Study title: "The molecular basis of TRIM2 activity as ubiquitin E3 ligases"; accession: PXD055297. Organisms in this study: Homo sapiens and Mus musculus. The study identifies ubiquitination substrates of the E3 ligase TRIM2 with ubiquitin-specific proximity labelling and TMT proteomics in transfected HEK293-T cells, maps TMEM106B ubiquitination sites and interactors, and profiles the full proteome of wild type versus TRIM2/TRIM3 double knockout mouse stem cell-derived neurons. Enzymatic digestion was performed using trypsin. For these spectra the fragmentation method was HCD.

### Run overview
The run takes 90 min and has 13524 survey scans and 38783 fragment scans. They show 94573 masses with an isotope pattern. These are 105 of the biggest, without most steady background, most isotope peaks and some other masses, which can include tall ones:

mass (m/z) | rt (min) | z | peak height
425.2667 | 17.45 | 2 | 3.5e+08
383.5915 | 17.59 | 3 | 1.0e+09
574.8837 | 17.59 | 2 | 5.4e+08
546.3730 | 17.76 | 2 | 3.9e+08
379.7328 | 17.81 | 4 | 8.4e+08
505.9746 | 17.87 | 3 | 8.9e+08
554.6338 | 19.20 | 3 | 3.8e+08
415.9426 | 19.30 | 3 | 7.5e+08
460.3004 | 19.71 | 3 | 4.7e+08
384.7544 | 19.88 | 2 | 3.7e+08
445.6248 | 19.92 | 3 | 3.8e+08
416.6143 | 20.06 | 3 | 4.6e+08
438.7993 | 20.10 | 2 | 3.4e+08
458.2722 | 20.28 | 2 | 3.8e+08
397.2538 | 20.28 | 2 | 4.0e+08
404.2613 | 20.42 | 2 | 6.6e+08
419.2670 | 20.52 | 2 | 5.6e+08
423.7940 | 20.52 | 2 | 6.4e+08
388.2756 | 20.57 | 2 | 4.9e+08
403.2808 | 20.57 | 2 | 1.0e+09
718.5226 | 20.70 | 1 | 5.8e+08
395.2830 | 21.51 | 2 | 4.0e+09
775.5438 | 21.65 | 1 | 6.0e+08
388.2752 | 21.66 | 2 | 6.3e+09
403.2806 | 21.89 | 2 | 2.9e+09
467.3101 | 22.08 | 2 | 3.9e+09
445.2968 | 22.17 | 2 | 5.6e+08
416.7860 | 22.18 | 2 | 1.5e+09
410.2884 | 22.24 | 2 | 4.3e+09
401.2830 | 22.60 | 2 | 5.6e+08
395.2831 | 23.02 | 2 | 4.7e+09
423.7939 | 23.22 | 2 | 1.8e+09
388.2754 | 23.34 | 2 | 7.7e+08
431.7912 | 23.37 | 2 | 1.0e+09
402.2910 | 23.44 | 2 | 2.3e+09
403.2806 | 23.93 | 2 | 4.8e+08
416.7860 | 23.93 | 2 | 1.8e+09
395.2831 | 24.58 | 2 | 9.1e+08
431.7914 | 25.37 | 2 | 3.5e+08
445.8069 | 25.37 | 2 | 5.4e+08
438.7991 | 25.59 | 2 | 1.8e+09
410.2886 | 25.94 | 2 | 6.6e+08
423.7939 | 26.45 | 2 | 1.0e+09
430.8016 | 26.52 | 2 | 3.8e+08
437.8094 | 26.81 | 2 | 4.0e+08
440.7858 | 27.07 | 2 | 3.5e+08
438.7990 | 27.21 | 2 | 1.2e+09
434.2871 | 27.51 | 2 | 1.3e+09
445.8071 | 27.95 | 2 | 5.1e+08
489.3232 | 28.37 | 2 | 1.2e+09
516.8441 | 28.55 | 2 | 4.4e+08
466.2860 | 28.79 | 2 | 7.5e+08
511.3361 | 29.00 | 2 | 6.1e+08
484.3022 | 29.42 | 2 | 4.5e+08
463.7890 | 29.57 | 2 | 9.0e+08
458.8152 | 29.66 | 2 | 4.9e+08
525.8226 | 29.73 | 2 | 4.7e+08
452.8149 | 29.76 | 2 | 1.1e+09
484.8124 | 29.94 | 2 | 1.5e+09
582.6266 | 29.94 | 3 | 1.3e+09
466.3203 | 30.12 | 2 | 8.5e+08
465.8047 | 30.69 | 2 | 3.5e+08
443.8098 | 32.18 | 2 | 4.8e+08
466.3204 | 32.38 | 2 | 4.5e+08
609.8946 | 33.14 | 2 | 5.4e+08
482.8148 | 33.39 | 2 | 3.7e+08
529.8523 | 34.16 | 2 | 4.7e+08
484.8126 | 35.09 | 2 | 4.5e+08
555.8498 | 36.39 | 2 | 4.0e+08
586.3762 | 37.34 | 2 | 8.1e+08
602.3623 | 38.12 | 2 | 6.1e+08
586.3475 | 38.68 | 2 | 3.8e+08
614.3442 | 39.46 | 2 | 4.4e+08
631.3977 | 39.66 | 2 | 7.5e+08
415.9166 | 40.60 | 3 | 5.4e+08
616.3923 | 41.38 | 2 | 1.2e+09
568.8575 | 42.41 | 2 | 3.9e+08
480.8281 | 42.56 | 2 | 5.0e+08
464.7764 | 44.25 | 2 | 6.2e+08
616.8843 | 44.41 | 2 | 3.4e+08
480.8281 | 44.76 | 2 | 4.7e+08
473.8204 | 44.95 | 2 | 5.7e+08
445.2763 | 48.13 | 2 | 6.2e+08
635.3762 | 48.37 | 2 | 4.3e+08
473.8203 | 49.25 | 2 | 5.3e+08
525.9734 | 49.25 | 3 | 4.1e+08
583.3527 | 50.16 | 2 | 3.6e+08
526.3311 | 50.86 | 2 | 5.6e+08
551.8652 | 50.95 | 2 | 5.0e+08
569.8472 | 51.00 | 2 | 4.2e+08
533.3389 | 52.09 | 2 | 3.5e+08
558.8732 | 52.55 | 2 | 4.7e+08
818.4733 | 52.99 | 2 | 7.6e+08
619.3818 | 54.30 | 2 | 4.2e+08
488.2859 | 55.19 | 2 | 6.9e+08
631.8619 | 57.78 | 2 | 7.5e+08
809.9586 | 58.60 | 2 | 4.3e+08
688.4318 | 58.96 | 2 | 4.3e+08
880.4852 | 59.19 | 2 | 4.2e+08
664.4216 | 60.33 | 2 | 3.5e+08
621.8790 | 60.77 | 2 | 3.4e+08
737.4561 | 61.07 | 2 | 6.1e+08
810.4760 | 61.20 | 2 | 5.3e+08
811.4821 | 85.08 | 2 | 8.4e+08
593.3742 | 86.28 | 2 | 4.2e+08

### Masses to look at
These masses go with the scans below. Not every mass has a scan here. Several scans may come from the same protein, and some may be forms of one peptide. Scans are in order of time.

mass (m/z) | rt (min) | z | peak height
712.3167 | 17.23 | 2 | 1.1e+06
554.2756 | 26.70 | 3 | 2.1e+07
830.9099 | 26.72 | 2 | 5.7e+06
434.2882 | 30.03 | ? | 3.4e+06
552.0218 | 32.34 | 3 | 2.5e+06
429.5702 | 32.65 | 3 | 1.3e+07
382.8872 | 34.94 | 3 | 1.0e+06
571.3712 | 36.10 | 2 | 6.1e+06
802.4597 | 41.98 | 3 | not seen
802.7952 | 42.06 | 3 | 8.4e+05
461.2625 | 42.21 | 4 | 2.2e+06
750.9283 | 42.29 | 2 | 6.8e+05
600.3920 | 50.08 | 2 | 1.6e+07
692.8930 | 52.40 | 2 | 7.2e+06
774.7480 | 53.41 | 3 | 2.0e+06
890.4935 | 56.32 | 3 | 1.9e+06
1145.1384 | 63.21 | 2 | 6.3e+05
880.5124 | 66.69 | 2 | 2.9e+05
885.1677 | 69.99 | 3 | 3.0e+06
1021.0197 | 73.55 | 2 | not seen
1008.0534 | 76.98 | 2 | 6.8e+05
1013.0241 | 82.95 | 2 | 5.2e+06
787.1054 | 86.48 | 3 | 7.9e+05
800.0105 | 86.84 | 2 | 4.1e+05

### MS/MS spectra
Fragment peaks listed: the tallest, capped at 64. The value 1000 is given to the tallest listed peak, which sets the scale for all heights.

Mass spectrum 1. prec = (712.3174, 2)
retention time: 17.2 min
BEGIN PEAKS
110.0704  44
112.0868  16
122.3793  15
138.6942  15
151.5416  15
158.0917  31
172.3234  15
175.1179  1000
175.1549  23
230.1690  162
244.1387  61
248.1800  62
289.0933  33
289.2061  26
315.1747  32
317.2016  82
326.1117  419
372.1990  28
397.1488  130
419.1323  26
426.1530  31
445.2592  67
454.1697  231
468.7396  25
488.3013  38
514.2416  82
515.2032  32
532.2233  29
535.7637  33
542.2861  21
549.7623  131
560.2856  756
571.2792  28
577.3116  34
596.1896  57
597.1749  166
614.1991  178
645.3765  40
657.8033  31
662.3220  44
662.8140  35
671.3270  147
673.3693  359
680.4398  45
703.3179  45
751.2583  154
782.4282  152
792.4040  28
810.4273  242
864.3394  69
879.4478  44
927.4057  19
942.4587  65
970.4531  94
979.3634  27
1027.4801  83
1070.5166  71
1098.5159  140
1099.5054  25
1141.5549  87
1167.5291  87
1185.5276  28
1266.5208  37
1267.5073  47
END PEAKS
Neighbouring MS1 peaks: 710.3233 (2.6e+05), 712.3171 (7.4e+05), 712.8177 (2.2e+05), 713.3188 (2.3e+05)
Likeliest peptide: [+229.1629]-SQDLHC[+57.0215]GAC[+47.9847]R, probability 90%
Protein: Protein canopy homolog 2 (Cnpy2, Q9QXT0)
Fragment ions: 175.1179 y1, 326.1117 y2, 397.1488 y3, 454.1697 y4, 614.1991 y5, 751.2583 y6, 864.3394 y7, 979.3634 y8, 317.2016 b1, 445.2592 b2, 560.2856 b3, 673.3693 b4, 810.4273 b5, 970.4531 b6, 1027.4801 b7, 514.2416 b7^2+, 1098.5159 b8, 549.7623 b8^2+, 158.0917 y1-NH3, 597.1749 y5-NH3, 289.2061 a1, 645.3765 a4, 782.4282 a5, 942.4587 a6, 1070.5166 a8, 289.0933 internal C[+57.0215]GA, 426.1530 internal HC[+57.0215]GA, 110.0704 imm. H, 112.0868 imm. R-NH3, 230.1690 cleaved tag

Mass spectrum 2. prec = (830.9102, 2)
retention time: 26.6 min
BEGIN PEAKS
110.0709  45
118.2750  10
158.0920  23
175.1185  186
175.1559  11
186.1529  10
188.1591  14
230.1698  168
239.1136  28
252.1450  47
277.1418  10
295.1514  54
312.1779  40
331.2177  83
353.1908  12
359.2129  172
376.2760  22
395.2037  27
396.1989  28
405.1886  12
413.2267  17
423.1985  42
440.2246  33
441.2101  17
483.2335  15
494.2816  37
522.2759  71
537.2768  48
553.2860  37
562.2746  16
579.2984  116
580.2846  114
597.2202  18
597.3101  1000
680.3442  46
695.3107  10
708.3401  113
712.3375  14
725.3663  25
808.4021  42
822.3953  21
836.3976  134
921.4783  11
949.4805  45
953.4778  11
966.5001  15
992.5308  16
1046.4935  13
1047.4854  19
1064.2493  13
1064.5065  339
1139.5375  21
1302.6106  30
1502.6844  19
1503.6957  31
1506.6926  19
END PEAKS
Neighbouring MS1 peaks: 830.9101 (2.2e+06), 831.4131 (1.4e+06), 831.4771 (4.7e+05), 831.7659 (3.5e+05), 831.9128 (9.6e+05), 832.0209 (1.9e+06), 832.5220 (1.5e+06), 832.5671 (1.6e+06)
Likeliest peptide: [+229.1629]-EYGEQIDPSTHR, probability 99%
Protein: Protein canopy homolog 2 (Cnpy2, Q9QXT0)
Fragment ions: 175.1185 y1, 312.1779 y2, 413.2267 y3, 597.3101 y5, 712.3375 y6, 953.4778 y8, 1139.5375 y10, 1302.6106 y11, 359.2129 b1, 522.2759 b2, 579.2984 b3, 708.3401 b4, 836.3976 b5, 949.4805 b6, 1064.5065 b7, 158.0920 y1-NH3, 295.1514 y2-NH3, 396.1989 y3-NH3, 483.2335 y4-NH3, 580.2846 y5-NH3, 695.3107 y6-NH3, 808.4021 y7-NH3, 1046.4935 b7-H2O, 1047.4854 b7-NH3, 331.2177 a1, 494.2816 a2, 680.3442 a4, 822.3953 precursor-NH3^2+, 239.1136 internal TH, 423.1985 internal PSTH, 110.0709 imm. H, 230.1698 cleaved tag

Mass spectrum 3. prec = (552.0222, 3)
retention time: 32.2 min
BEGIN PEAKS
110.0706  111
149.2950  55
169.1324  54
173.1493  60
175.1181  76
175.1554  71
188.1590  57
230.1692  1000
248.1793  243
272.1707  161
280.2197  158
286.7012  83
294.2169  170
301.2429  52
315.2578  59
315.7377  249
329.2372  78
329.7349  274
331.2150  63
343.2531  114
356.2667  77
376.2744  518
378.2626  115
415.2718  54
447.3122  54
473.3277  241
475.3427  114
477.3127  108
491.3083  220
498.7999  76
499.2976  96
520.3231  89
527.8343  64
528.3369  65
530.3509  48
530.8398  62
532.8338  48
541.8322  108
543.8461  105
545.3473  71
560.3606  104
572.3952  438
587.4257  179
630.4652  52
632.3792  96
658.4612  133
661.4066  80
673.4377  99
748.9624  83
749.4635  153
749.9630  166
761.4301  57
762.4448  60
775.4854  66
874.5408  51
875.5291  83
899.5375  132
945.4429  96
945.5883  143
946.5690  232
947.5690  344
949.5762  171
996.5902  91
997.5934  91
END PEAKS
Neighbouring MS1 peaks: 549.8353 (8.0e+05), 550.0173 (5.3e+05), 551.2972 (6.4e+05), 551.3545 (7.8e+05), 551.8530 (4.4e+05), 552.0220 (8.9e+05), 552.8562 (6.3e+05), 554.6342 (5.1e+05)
Likeliest peptide: [+229.1629]-K[+229.1629]APPETPVK[+229.1629], probability 99%
Protein: RNA-binding protein 45 (Rbm45, Q8BHN5)
Fragment ions: 376.2744 y1, 475.3427 y2, 572.3952 y3, 286.7012 y3^2+, 673.4377 y4, 899.5375 y6, 996.5902 y7, 498.7999 y7^2+, 587.4257 b1, 294.2169 b1^2+, 658.4612 b2, 329.7349 b2^2+, 378.2626 b3^2+, 491.3083 b5^2+, 541.8322 b6^2+, 630.4652 a2, 230.1692 cleaved tag, 499.2976 y7^2+ M+1, 997.5934 y7 M+1

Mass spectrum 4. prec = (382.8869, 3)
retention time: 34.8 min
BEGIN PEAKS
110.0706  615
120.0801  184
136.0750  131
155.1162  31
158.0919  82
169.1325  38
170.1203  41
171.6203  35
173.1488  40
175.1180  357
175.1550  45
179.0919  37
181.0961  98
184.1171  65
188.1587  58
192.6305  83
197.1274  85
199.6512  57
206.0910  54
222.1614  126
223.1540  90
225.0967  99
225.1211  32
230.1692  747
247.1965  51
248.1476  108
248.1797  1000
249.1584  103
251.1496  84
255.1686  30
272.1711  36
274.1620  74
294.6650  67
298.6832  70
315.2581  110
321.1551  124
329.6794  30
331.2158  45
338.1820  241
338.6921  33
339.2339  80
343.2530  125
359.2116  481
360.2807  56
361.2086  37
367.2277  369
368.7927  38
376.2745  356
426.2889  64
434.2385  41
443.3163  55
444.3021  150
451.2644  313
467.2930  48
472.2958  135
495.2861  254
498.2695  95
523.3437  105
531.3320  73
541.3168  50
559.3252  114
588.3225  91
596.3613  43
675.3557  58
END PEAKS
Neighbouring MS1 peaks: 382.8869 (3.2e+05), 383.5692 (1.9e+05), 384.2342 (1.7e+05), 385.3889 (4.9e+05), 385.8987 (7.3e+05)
Likeliest peptide: [+229.1629]-LESHLYR, probability 95%
Protein: Bromodomain and PHD finger-containing protein 3 (BRPF3, Q9ULD4, Homo sapiens)
Fragment ions: 175.1180 y1, 338.1820 y2, 451.2644 y3, 588.3225 y4, 294.6650 y4^2+, 675.3557 y5, 343.2530 b1, 472.2958 b2, 559.3252 b3, 158.0919 y1-NH3, 321.1551 y2-NH3, 434.2385 y3-NH3, 541.3168 b3-H2O, 315.2581 a1, 444.3021 a2, 531.3320 a3, 110.0706 imm. H, 136.0750 imm. Y, 230.1692 cleaved tag

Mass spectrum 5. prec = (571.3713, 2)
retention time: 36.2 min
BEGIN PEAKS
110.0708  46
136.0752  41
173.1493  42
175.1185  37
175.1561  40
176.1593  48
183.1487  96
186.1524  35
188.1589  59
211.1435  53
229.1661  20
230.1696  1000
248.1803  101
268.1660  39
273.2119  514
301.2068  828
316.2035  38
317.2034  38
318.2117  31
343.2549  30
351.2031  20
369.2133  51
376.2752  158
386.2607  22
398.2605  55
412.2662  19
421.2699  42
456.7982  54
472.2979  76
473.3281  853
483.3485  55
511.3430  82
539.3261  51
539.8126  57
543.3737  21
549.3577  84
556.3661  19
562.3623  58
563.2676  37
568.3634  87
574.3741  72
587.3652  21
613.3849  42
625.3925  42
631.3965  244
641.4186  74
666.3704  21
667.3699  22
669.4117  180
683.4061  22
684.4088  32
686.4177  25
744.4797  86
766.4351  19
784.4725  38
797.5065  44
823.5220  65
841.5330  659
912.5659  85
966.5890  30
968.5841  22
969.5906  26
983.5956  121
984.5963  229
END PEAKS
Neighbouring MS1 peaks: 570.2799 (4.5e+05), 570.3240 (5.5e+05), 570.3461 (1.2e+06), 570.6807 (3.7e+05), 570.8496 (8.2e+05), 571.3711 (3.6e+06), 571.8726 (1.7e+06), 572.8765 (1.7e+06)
Likeliest peptide: [+229.1629]-APLGTPK[+229.1629], probability 99%
Protein: Condensin complex subunit 2 (Ncaph, Q8C156)
Fragment ions: 376.2752 y1, 473.3281 y2, 574.3741 y3, 631.3965 y4, 316.2035 y4^2+, 744.4797 y5, 841.5330 y6, 421.2699 y6^2+, 301.2068 b1, 398.2605 b2, 511.3430 b3, 568.3634 b4, 669.4117 b5, 556.3661 y3-H2O, 613.3849 y4-H2O, 823.5220 y6-H2O, 412.2662 y6-H2O^2+, 273.2119 a1, 483.3485 a3, 641.4186 a5, 562.3623 precursor-H2O^2+, 183.1487 internal PL-CO, 211.1435 internal PL, 268.1660 internal PLG, 369.2133 internal PLGT, 230.1696 cleaved tag

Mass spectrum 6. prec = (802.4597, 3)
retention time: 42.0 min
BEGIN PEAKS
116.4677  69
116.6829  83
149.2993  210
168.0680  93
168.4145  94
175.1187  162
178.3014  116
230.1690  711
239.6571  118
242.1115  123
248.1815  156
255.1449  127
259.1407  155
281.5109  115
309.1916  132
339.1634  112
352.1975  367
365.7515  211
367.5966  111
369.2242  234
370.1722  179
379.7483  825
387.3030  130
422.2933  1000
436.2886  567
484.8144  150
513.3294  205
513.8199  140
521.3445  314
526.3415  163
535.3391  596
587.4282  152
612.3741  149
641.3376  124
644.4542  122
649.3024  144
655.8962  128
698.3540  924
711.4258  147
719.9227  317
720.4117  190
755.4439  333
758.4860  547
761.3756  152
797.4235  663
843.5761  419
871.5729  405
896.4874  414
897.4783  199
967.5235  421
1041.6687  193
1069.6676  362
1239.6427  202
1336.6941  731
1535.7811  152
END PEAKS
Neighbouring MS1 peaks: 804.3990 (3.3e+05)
Likeliest peptide: [+229.1629]-K[+229.1629]GNLPTPGSQAVVGGSQPPR, probability 99%
Protein: E3 ubiquitin-protein ligase ZNF598 (Znf598, Q80YR4)
Fragment ions: 175.1187 y1, 369.2242 y3, 641.3376 y6, 698.3540 y7, 797.4235 y8, 896.4874 y9, 967.5235 y10, 1239.6427 y13, 1336.6941 y14, 587.4282 b1, 644.4542 b2, 758.4860 b3, 379.7483 b3^2+, 871.5729 b4, 436.2886 b4^2+, 484.8144 b5^2+, 1069.6676 b6, 535.3391 b6^2+, 612.3741 b8^2+, 655.8962 b9^2+, 719.9227 b10^2+, 755.4439 b11^2+, 255.1449 y2-NH3, 352.1975 y3-NH3, 526.3415 b6-H2O^2+, 843.5761 a4, 242.1115 internal PGS, 370.1722 internal PGSQ, 230.1690 cleaved tag

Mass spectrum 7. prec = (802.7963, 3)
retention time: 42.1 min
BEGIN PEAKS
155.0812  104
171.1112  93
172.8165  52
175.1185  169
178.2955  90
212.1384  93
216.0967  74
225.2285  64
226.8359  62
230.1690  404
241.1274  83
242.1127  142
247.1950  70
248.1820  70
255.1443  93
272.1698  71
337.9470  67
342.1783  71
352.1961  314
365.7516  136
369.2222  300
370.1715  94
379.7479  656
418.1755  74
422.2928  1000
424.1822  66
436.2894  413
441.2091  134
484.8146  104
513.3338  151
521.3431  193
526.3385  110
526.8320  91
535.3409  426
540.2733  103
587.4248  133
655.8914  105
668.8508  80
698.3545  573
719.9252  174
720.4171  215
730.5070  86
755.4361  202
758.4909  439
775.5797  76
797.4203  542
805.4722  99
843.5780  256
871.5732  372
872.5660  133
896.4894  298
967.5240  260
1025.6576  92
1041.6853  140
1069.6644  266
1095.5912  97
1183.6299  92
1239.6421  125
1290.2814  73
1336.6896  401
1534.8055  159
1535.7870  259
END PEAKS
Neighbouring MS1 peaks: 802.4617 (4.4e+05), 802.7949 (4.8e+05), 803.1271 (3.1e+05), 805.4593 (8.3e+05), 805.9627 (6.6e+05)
Likeliest peptide: [+229.1629]-K[+229.1629]GNLPTPGSQAVVGGSQPPR as its M+1 isotope, probability 99%
Protein: E3 ubiquitin-protein ligase ZNF598 (Znf598, Q80YR4)
Fragment ions: 175.1185 y1, 272.1698 y2, 369.2222 y3, 698.3545 y7, 797.4203 y8, 896.4894 y9, 967.5240 y10, 1095.5912 y11, 1239.6421 y13, 1336.6896 y14, 668.8508 y14^2+, 1534.8055 y16, 587.4248 b1, 758.4909 b3, 379.7479 b3^2+, 871.5732 b4, 436.2894 b4^2+, 484.8146 b5^2+, 1069.6644 b6, 535.3409 b6^2+, 655.8914 b9^2+, 719.9252 b10^2+, 755.4361 b11^2+, 255.1443 y2-NH3, 352.1961 y3-NH3, 526.3385 b6-H2O^2+, 526.8320 b6-NH3^2+, 843.5780 a4, 155.0812 internal PG, 171.1112 internal AV, 216.0967 internal SQ, 242.1127 internal PGS, 370.1715 internal PGSQ, 441.2091 internal PGSQA, 540.2733 internal PGSQAV, 230.1690 cleaved tag

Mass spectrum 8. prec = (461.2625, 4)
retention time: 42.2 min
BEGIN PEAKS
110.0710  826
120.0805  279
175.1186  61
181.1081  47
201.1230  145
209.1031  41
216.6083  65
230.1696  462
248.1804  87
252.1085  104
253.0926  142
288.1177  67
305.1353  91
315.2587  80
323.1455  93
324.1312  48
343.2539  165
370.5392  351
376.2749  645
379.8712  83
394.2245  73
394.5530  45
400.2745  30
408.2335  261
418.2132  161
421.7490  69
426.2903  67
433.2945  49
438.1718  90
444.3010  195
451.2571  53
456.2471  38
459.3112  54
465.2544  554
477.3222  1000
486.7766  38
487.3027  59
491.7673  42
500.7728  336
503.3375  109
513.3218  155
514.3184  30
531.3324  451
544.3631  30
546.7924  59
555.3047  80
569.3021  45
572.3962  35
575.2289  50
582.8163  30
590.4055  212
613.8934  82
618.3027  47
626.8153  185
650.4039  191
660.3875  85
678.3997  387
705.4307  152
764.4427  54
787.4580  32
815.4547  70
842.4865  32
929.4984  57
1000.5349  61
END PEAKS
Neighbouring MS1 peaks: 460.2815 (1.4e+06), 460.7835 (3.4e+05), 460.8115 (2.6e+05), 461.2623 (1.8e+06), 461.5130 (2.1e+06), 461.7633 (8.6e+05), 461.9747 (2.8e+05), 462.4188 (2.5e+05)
Likeliest peptide: [+229.1629]-LTSFHNAHDLTK[+229.1629], probability 99%
Protein: Cohesin subunit SA-1 (Stag1, Q9D3E6)
Fragment ions: 376.2749 y1, 477.3222 y2, 590.4055 y3, 705.4307 y4, 842.4865 y5, 421.7490 y5^2+, 582.8163 y8^2+, 343.2539 b1, 444.3010 b2, 531.3324 b3, 678.3997 b4, 815.4547 b5, 408.2335 b5^2+, 929.4984 b6, 465.2544 b6^2+, 1000.5349 b7, 500.7728 b7^2+, 569.3021 b8^2+, 379.8712 b8^3+, 626.8153 b9^2+, 418.2132 b9^3+, 459.3112 y2-H2O, 572.3962 y3-H2O, 426.2903 b2-H2O, 513.3218 b3-H2O, 660.3875 b4-H2O, 456.2471 b6-H2O^2+, 491.7673 b7-H2O^2+, 618.3027 b9-NH3^2+, 315.2587 a1, 503.3375 a3, 650.4039 a4, 181.1081 internal AH-CO, 209.1031 internal AH, 252.1085 internal HN, 253.0926 internal HD, 323.1455 internal HNA, 324.1312 internal AHD, 438.1718 internal NAHD, 110.0710 imm. H, 120.0805 imm. F, 230.1696 cleaved tag

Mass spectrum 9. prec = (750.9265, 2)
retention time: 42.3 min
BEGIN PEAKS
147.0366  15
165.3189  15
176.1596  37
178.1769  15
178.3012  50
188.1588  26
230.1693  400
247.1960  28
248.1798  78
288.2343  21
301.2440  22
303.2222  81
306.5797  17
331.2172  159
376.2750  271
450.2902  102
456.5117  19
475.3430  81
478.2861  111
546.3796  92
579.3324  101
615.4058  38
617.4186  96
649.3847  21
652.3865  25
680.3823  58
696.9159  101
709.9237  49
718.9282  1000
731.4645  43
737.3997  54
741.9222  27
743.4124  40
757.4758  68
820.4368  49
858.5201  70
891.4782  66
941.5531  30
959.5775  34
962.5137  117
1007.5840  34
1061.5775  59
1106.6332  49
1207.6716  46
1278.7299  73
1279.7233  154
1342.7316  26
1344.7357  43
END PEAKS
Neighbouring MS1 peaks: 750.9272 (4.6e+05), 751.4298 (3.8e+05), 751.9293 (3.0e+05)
Likeliest peptide: [+229.1629]-TFTTGM[+15.9949]AAVK[+229.1629], probability 99%
Protein: Unconventional myosin-XVIIIa (Myo18a, Q9JMH9)
Fragment ions: 376.2750 y1, 475.3430 y2, 546.3796 y3, 617.4186 y4, 331.2172 b1, 478.2861 b2, 579.3324 b3, 680.3823 b4, 737.3997 b5, 757.4758 y6-CH4SO, 858.5201 y7-CH4SO, 1106.6332 y9-CH4SO, 820.4368 b6-CH4SO, 891.4782 b7-CH4SO, 962.5137 b8-CH4SO, 1061.5775 b9-CH4SO, 303.2222 a1, 450.2902 a2, 652.3865 a4, 718.9282 precursor-CH4SO^2+, 741.9222 precursor-H2O^2+, 230.1693 cleaved tag

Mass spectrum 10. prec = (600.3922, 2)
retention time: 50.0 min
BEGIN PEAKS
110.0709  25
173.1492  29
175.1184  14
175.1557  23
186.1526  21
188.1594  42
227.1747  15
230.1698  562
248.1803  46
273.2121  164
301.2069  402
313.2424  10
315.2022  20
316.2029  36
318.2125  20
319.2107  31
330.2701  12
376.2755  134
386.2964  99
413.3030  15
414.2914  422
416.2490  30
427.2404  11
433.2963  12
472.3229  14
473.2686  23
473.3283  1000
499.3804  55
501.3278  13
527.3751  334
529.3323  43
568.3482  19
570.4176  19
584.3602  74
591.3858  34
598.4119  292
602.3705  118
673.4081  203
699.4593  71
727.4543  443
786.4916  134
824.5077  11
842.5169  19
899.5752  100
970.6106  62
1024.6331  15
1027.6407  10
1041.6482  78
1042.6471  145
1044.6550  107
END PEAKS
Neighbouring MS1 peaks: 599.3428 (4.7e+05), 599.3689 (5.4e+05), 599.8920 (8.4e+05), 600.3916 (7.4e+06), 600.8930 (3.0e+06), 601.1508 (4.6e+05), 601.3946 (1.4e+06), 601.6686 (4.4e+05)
Likeliest peptide: [+229.1629]-AILAEPK[+229.1629], probability 50% / [+229.1629]-ALLAEPK[+229.1629], probability 50%
Protein: RNA-binding protein 45 (Rbm45, Q8BHN5)
Fragment ions for the leading candidate: 376.2755 y1, 473.3283 y2, 602.3705 y3, 673.4081 y4, 786.4916 y5, 899.5752 y6, 301.2069 b1, 414.2914 b2, 527.3751 b3, 598.4119 b4, 727.4543 b5, 824.5077 b6, 584.3602 y3-H2O, 273.2121 a1, 386.2964 a2, 499.3804 a3, 570.4176 a4, 699.4593 a5, 591.3858 precursor-H2O^2+, 227.1747 internal IL, 230.1698 cleaved tag

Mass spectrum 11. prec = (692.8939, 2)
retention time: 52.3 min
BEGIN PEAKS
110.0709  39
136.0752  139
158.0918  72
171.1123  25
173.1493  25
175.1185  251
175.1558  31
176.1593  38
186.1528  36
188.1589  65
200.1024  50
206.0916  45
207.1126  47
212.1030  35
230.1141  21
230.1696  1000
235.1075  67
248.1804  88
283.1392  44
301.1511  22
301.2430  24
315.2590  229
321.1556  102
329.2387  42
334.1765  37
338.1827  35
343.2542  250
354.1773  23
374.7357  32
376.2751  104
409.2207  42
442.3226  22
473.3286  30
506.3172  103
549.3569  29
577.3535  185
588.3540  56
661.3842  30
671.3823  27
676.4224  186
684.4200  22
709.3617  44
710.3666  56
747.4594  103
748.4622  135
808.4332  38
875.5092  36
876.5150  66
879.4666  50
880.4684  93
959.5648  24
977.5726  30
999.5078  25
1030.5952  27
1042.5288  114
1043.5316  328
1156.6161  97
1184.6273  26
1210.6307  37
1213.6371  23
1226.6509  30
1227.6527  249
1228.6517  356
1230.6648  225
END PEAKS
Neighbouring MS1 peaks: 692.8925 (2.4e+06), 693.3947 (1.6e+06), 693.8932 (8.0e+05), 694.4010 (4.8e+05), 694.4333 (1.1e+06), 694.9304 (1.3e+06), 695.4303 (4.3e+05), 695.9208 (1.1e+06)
Likeliest peptide: [+229.1629]-IYAVAQTAYR, probability 99%
Protein: Unconventional myosin-XVIIIa (Myo18a, Q9JMH9)
Fragment ions: 175.1185 y1, 338.1827 y2, 409.2207 y3, 709.3617 y6, 808.4332 y7, 879.4666 y8, 1042.5288 y9, 343.2542 b1, 506.3172 b2, 577.3535 b3, 676.4224 b4, 747.4594 b5, 158.0918 y1-NH3, 321.1556 y2-NH3, 315.2590 a1, 549.3569 a3, 283.1392 internal AQT-H2O, 301.1511 internal AQT, 334.1765 internal YAV, 136.0752 imm. Y, 230.1696 cleaved tag

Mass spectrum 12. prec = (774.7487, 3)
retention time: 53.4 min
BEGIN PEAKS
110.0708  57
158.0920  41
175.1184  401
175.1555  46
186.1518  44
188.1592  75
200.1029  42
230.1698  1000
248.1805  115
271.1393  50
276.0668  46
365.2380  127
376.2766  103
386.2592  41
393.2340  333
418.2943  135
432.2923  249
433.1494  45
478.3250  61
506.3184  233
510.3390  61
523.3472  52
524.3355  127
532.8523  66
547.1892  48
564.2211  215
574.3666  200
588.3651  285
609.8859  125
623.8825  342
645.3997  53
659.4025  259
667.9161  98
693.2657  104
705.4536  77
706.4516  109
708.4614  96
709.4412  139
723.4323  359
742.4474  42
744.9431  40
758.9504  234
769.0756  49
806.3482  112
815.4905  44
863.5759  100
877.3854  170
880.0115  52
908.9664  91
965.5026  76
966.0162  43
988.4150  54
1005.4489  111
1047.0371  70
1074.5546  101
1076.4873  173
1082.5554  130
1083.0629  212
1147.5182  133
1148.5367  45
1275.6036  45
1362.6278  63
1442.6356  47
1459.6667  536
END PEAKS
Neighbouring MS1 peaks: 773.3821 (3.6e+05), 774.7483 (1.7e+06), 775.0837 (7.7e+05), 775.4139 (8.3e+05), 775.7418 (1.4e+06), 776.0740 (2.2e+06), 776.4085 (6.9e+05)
Likeliest peptide: [+229.1629]-YLK[+229.1629]PSQAAQAIENC[+57.0215]DR, probability 99%
Protein: RNA-binding protein 45 (Rbm45, Q8BHN5)
Fragment ions: 175.1184 y1, 564.2211 y4, 693.2657 y5, 806.3482 y6, 877.3854 y7, 1005.4489 y8, 1076.4873 y9, 1147.5182 y10, 1459.6667 y13, 908.9664 y14^2+, 965.5026 y15^2+, 393.2340 b1, 506.3184 b2, 863.5759 b3, 432.2923 b3^2+, 524.3355 b5^2+, 588.3651 b6^2+, 623.8825 b7^2+, 659.4025 b8^2+, 723.4323 b9^2+, 758.9504 b10^2+, 815.4905 b11^2+, 880.0115 b12^2+, 1074.5546 b15^2+, 158.0920 y1-NH3, 433.1494 y3-NH3, 547.1892 y4-NH3, 988.4150 y8-NH3, 1442.6356 y13-NH3, 365.2380 a1, 478.3250 a2, 769.0756 precursor-NH3^3+, 200.1029 internal QA, 271.1393 internal QAA, 276.0668 internal C[+57.0215]D, 230.1698 cleaved tag

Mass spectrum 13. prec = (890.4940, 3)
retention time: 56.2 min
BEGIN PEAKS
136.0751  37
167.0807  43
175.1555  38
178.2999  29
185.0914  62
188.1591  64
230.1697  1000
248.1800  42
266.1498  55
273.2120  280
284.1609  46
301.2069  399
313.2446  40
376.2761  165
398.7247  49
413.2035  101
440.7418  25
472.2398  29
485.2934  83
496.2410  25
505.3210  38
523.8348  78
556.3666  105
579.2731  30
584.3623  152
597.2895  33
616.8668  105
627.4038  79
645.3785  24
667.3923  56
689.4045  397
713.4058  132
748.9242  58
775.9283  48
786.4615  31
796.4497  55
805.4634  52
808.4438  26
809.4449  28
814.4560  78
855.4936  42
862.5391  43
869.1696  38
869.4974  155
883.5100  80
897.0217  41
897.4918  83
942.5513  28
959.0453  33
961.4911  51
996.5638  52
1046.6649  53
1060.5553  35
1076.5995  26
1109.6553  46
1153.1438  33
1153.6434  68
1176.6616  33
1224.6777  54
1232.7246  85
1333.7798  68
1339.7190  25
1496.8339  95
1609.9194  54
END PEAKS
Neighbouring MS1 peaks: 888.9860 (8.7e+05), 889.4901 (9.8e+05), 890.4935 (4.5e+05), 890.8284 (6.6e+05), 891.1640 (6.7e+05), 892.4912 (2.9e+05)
Likeliest peptide: [+229.1629]-APSVETM[+15.9949]VLYTGEK[+229.1629]PSEK[+229.1629], probability 99%
Protein: Large ribosomal subunit protein bL32m (Mrpl32, Q9DCI9)
Fragment ions: 376.2761 y1, 505.3210 y2, 689.4045 y4, 1046.6649 y5, 523.8348 y5^2+, 1232.7246 y7, 616.8668 y7^2+, 1333.7798 y8, 667.3923 y8^2+, 1496.8339 y9, 748.9242 y9^2+, 1609.9194 y10, 805.4634 y10^2+, 301.2069 b1, 485.2934 b3, 584.3623 b4, 713.4058 b5, 814.4560 b6, 961.4911 b7, 1060.5553 b8, 796.4497 b6-H2O, 897.4918 b7-CH4SO, 996.5638 b8-CH4SO, 273.2120 a1, 556.3666 a4, 786.4615 a6, 167.0807 internal PS-H2O, 185.0914 internal PS, 266.1498 internal PSV-H2O, 284.1609 internal PSV, 413.2035 internal PSVE, 645.3785 internal TGEK[+229.1629], 136.0751 imm. Y, 230.1697 cleaved tag

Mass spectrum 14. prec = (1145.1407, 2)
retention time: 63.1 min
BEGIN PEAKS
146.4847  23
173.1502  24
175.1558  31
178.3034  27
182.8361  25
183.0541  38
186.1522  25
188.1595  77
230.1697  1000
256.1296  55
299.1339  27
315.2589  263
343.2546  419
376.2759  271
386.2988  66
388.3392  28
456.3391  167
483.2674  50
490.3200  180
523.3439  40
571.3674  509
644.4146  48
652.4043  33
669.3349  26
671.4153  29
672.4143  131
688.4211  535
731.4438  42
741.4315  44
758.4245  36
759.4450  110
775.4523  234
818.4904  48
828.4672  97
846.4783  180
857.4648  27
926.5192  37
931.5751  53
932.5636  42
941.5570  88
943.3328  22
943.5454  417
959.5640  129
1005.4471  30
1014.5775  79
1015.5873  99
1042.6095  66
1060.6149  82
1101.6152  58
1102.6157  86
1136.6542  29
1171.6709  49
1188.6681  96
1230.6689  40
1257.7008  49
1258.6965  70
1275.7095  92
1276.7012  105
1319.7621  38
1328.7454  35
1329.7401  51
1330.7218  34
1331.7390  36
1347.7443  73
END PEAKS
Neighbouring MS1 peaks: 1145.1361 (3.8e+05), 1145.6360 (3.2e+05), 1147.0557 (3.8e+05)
Likeliest peptide: [+229.1629]-ILDTSSLTQSAPASPTNK[+229.1629], probability 99%
Protein: Regulatory-associated protein of mTOR (Rptor, Q8K4Q0)
Fragment ions: 376.2759 y1, 490.3200 y2, 688.4211 y4, 775.4523 y5, 943.5454 y7, 1014.5775 y8, 1101.6152 y9, 1330.7218 y11, 343.2546 b1, 456.3391 b2, 571.3674 b3, 672.4143 b4, 759.4450 b5, 846.4783 b6, 959.5640 b7, 1060.6149 b8, 1188.6681 b9, 1275.7095 b10, 758.4245 y5-NH3, 926.5192 y7-NH3, 741.4315 b5-H2O, 828.4672 b6-H2O, 941.5570 b7-H2O, 1042.6095 b8-H2O, 1257.7008 b10-H2O, 315.2589 a1, 256.1296 internal SAP, 230.1697 cleaved tag, 1015.5873 y8 M+1, 1258.6965 b10-H2O M+1

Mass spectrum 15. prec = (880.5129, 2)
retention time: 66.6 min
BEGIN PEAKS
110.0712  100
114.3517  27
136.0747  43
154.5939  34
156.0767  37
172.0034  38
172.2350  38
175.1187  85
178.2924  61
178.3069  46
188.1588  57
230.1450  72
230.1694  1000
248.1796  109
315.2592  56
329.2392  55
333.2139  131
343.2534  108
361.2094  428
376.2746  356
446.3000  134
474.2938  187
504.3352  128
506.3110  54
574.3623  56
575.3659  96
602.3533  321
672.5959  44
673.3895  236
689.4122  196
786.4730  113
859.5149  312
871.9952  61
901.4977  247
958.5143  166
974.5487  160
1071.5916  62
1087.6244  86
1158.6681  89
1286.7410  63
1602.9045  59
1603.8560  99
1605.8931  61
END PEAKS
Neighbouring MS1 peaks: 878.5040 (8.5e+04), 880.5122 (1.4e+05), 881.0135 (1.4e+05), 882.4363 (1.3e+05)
Likeliest peptide: [+229.1629]-MIQAIDGINAQK[+229.1629], probability 99%
Protein: Adenylate cyclase type 2 (Adcy2, Q80TL1)
Fragment ions: 376.2746 y1, 504.3352 y2, 575.3659 y3, 689.4122 y4, 859.5149 y6, 974.5487 y7, 1087.6244 y8, 1158.6681 y9, 1286.7410 y10, 361.2094 b1, 474.2938 b2, 602.3533 b3, 673.3895 b4, 786.4730 b5, 901.4977 b6, 958.5143 b7, 1071.5916 b8, 333.2139 a1, 446.3000 a2, 574.3623 a3, 871.9952 precursor-NH3^2+, 230.1694 cleaved tag

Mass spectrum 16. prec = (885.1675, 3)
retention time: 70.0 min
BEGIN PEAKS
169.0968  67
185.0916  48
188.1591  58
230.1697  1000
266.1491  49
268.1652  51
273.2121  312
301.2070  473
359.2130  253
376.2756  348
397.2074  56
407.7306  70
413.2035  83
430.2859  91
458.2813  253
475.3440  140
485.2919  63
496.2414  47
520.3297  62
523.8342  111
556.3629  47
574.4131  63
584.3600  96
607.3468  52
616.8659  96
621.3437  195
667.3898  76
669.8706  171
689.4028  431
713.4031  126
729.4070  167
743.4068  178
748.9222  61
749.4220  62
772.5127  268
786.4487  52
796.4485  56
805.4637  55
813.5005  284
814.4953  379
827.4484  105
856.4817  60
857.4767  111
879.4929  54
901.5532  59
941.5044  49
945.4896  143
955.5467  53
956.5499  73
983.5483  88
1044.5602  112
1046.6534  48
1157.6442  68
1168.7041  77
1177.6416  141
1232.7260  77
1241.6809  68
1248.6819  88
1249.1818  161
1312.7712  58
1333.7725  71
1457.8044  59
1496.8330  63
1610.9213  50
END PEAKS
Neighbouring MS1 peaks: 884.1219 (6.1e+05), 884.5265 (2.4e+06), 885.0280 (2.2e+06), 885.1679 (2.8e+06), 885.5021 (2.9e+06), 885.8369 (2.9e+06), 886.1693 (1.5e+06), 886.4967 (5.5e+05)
Relative to scan 13, the neutral mass is about 15.98 Da lighter. Shared peaks include scan 13's y5^2+, y7, y7^2+, y8, y8^2+, y9, y9^2+ and y10^2+. Shifted by that mass: scan 13's b8 to 1044.5602.
Likeliest peptide: [+229.1629]-APSVETMVLYTGEK[+229.1629]PSEK[+229.1629], probability 90%
Protein: Large ribosomal subunit protein bL32m (Mrpl32, Q9DCI9)
Fragment ions: 376.2756 y1, 689.4028 y4, 1046.6534 y5, 523.8342 y5^2+, 1232.7260 y7, 616.8659 y7^2+, 1333.7725 y8, 667.3898 y8^2+, 1496.8330 y9, 748.9222 y9^2+, 805.4637 y10^2+, 301.2070 b1, 485.2919 b3, 584.3600 b4, 713.4031 b5, 945.4896 b7, 1044.5602 b8, 1157.6442 b9, 273.2121 a1, 556.3629 a4, 879.4929 precursor-NH3^3+, 413.2035 internal PSVE, 230.1697 cleaved tag, 749.4220 y9^2+ M+1
Likely interfering peptide: [+229.1629]-EVPMVAVPPVGSK[+229.1629] [z=2] - 458.2813 b2, 520.3297 y3, 813.5005 y6, 856.4817 b6, 955.5467 b7

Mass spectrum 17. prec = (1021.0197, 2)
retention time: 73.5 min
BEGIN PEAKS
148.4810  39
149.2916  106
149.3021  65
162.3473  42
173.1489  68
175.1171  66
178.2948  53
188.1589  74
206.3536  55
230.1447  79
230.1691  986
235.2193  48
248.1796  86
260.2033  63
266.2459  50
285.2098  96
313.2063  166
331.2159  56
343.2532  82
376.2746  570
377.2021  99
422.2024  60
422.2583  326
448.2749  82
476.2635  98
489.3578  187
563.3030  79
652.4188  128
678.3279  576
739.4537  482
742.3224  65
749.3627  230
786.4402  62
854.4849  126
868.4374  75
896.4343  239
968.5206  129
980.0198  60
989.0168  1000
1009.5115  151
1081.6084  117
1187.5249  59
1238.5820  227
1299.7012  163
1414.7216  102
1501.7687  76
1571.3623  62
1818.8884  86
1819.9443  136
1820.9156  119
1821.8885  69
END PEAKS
Likeliest peptide: [+229.1629]-M[+15.9949]YSDAFLNDSYLK[+229.1629], probability 99%
Protein: Cohesin subunit SA-1 (Stag1, Q9D3E6) (or a close relative)
Fragment ions: 376.2746 y1, 489.3578 y2, 652.4188 y3, 739.4537 y4, 854.4849 y5, 968.5206 y6, 1081.6084 y7, 1299.7012 y9, 1414.7216 y10, 1501.7687 y11, 377.2021 b1, 742.3224 b4, 563.3030 b3-CH4SO, 678.3279 b4-CH4SO, 749.3627 b5-CH4SO, 896.4343 b6-CH4SO, 1009.5115 b7-CH4SO, 1238.5820 b9-CH4SO, 989.0168 precursor-CH4SO^2+, 230.1691 cleaved tag

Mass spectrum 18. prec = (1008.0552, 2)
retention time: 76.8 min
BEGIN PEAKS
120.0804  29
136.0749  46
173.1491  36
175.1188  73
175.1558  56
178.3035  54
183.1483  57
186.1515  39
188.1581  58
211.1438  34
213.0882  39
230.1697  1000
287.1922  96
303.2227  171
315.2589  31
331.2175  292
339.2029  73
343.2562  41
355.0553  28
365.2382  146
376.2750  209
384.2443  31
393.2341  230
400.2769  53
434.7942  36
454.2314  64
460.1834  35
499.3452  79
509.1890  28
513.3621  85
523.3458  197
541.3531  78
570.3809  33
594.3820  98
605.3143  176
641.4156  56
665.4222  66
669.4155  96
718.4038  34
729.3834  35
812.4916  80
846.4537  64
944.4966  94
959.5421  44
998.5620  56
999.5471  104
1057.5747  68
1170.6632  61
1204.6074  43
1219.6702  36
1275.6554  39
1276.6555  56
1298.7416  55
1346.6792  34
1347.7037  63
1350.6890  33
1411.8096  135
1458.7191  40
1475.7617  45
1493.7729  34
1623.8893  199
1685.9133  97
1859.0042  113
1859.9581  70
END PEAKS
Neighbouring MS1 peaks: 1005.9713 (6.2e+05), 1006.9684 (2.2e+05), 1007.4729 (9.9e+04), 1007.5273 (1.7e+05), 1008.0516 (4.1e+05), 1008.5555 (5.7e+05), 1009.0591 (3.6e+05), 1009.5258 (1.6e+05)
Likeliest peptide: [+229.1629]-TPIQAGGYGEFAAFK[+229.1629], probability 99%
Protein: Isoform 1 of Serine/threonine-protein kinase B-raf (Braf, P28028-1)
Fragment ions: 376.2750 y1, 523.3458 y2, 594.3820 y3, 665.4222 y4, 812.4916 y5, 998.5620 y7, 1275.6554 y10, 1346.6792 y11, 331.2175 b1, 541.3531 b3, 669.4155 b4, 1350.6890 b11, 1475.7617 b13-NH3, 303.2227 a1, 400.2769 a2, 513.3621 a3, 641.4156 a4, 999.5471 precursor-NH3^2+, 339.2029 internal PIQ, 120.0804 imm. F, 136.0749 imm. Y, 230.1697 cleaved tag, 1276.6555 y10 M+1

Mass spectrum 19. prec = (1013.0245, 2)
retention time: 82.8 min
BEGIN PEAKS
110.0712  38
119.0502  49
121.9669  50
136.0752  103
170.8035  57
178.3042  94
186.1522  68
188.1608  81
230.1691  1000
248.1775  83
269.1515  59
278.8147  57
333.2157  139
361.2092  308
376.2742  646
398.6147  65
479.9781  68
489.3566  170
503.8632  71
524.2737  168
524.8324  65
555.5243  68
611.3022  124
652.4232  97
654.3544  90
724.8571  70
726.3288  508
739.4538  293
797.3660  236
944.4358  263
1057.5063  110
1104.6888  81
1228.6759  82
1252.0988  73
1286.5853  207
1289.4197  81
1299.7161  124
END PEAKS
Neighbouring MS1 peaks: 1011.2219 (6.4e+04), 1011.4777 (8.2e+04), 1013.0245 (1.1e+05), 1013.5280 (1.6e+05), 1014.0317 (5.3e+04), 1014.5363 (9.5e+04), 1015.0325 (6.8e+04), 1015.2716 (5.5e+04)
Against scan 17, this peptide measures about 15.99 Da lighter. Recurring here: scan 17's y1, y2, y3, y4 and y9. Moved by the same mass: scan 17's b1 to 361.2092, b4 to 726.3288.
Likeliest peptide: [+229.1629]-MYSDAFLNDSYLK[+229.1629], probability 99%
Protein: Cohesin subunit SA-1 (Stag1, Q9D3E6) (or a close relative)
Fragment ions: 376.2742 y1, 489.3566 y2, 652.4232 y3, 739.4538 y4, 1228.6759 y8, 1299.7161 y9, 361.2092 b1, 524.2737 b2, 611.3022 b3, 726.3288 b4, 797.3660 b5, 944.4358 b6, 1057.5063 b7, 1286.5853 b9, 333.2157 a1, 136.0752 imm. Y, 230.1691 cleaved tag

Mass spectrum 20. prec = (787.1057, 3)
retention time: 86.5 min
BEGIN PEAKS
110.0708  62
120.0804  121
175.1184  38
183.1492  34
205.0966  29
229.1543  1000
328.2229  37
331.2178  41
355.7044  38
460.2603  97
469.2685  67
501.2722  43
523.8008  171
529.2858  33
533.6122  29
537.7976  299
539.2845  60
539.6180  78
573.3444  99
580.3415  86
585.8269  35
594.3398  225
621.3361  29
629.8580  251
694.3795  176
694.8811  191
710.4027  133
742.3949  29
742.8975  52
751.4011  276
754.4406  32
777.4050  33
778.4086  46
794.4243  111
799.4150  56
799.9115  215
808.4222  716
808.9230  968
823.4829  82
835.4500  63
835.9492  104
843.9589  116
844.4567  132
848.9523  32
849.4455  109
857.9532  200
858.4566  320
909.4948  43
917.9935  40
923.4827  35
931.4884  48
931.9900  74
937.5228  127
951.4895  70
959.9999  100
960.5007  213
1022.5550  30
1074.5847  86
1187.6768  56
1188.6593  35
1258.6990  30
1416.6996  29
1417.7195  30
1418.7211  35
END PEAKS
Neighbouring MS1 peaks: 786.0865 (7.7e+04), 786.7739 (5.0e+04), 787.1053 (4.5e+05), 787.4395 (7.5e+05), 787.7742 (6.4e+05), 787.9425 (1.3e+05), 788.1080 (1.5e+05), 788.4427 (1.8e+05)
Likeliest peptide: [+229.1629]-TELHLNHLAENNVFGIVPL, probability 99%
Protein: Unconventional myosin-XVIIIa (Myo18a, Q9JMH9)
Fragment ions: 229.1543 y2, 328.2229 y3, 331.2178 b1, 460.2603 b2, 573.3444 b3, 710.4027 b4, 355.7044 b4^2+, 823.4829 b5, 937.5228 b6, 469.2685 b6^2+, 1074.5847 b7, 537.7976 b7^2+, 1187.6768 b8, 594.3398 b8^2+, 1258.6990 b9, 629.8580 b9^2+, 694.3795 b10^2+, 751.4011 b11^2+, 808.4222 b12^2+, 857.9532 b13^2+, 931.4884 b14^2+, 959.9999 b15^2+, 529.2858 b7-NH3^2+, 585.8269 b8-NH3^2+, 742.3949 b11-H2O^2+, 799.4150 b12-H2O^2+, 799.9115 b12-NH3^2+, 848.9523 b13-H2O^2+, 849.4455 b13-NH3^2+, 951.4895 b15-NH3^2+, 205.0966 internal FG, 110.0708 imm. H, 120.0804 imm. F, 694.8811 b10^2+ M+1, 808.9230 b12^2+ M+1, 858.4566 b13^2+ M+1, 931.9900 b14^2+ M+1, 960.5007 b15^2+ M+1

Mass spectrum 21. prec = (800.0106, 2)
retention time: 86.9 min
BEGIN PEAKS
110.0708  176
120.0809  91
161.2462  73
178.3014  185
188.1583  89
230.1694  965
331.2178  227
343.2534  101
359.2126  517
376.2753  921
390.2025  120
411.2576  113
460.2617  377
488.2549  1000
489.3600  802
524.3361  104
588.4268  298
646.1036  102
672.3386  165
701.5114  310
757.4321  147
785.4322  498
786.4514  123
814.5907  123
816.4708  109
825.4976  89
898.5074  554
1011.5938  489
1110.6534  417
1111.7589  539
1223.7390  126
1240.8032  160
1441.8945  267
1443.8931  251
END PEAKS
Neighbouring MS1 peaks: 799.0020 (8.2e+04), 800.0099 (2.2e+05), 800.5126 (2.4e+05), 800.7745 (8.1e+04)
Likeliest peptide: [+229.1629]-EEPSLLLVLK[+229.1629], probability 99%
Protein: Inositol hexakisphosphate and diphosphoinositol-pentakisphosphate kinase 2 (PPIP5K2, O43314, Homo sapiens)
Fragment ions: 376.2753 y1, 489.3600 y2, 588.4268 y3, 701.5114 y4, 814.5907 y5, 1111.7589 y8, 1240.8032 y9, 359.2126 b1, 488.2549 b2, 672.3386 b4, 898.5074 b6, 1011.5938 b7, 1110.6534 b8, 1223.7390 b9, 331.2178 a1, 460.2617 a2, 411.2576 internal PSLL, 230.1694 cleaved tag

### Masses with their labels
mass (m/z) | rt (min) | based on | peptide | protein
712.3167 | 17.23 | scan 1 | [+229.1629]-SQDLHC[+57.0215]GAC[+47.9847]R | Cnpy2
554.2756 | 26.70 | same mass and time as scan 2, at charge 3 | [+229.1629]-EYGEQIDPSTHR | Cnpy2
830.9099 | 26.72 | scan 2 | [+229.1629]-EYGEQIDPSTHR | Cnpy2
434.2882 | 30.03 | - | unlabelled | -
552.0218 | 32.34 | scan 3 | [+229.1629]-K[+229.1629]APPETPVK[+229.1629] | Rbm45
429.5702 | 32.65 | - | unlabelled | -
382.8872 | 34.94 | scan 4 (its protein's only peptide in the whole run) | [+229.1629]-LESHLYR | BRPF3 (rests on one peptide)
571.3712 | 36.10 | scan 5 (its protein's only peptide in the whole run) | [+229.1629]-APLGTPK[+229.1629] | Ncaph (rests on one peptide)
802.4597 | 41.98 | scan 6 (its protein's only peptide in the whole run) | [+229.1629]-K[+229.1629]GNLPTPGSQAVVGGSQPPR | Znf598 (rests on one peptide)
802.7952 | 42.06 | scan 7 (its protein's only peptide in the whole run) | [+229.1629]-K[+229.1629]GNLPTPGSQAVVGGSQPPR as its M+1 isotope | Znf598 (rests on one peptide)
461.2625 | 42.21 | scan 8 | [+229.1629]-LTSFHNAHDLTK[+229.1629] | Stag1
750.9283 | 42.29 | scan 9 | [+229.1629]-TFTTGM[+15.9949]AAVK[+229.1629] | Myo18a
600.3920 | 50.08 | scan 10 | [+229.1629]-AILAEPK[+229.1629] (I or L uncertain) | Rbm45
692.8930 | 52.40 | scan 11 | [+229.1629]-IYAVAQTAYR | Myo18a
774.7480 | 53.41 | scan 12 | [+229.1629]-YLK[+229.1629]PSQAAQAIENC[+57.0215]DR | Rbm45
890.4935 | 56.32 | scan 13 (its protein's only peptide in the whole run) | [+229.1629]-APSVETM[+15.9949]VLYTGEK[+229.1629]PSEK[+229.1629] | Mrpl32 (rests on one peptide)
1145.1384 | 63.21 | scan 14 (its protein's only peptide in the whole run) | [+229.1629]-ILDTSSLTQSAPASPTNK[+229.1629] | Rptor (rests on one peptide)
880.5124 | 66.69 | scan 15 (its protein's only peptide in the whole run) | [+229.1629]-MIQAIDGINAQK[+229.1629] | Adcy2 (rests on one peptide)
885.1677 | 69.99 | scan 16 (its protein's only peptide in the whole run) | [+229.1629]-APSVETMVLYTGEK[+229.1629]PSEK[+229.1629] | Mrpl32 (rests on one peptide)
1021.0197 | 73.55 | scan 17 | [+229.1629]-M[+15.9949]YSDAFLNDSYLK[+229.1629] | Stag1 (or a close relative)
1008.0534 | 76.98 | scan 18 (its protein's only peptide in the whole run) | [+229.1629]-TPIQAGGYGEFAAFK[+229.1629] | Braf (rests on one peptide)
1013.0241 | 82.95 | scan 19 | [+229.1629]-MYSDAFLNDSYLK[+229.1629] | Stag1 (or a close relative)
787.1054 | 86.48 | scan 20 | [+229.1629]-TELHLNHLAENNVFGIVPL | Myo18a
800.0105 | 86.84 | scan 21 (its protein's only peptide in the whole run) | [+229.1629]-EEPSLLLVLK[+229.1629] | PPIP5K2 (rests on one peptide)

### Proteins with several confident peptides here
- Scans 1 and 2: 2 peptides of Protein canopy homolog 2 (Cnpy2, Q9QXT0). These scans cover residues 23-32 and 91-102 of its 182 residues.
- Scans 3, 10 and 12: 3 peptides of RNA-binding protein 45 (Rbm45, Q8BHN5). These scans cover residues 168-183, 187-193 and 383-391 of its 476 residues.
- Scans 8, 17 and 19: 2 peptides of Cohesin subunit SA-1 (Stag1, Q9D3E6). These scans cover residues 321-333 and 698-709 of its 1258 residues. 1 of the peptides could also come from a close relative.
- Scans 9, 11 and 20: 3 peptides of Unconventional myosin-XVIIIa (Myo18a, Q9JMH9). These scans cover residues 474-483, 611-629 and 1004-1013 of its 2050 residues.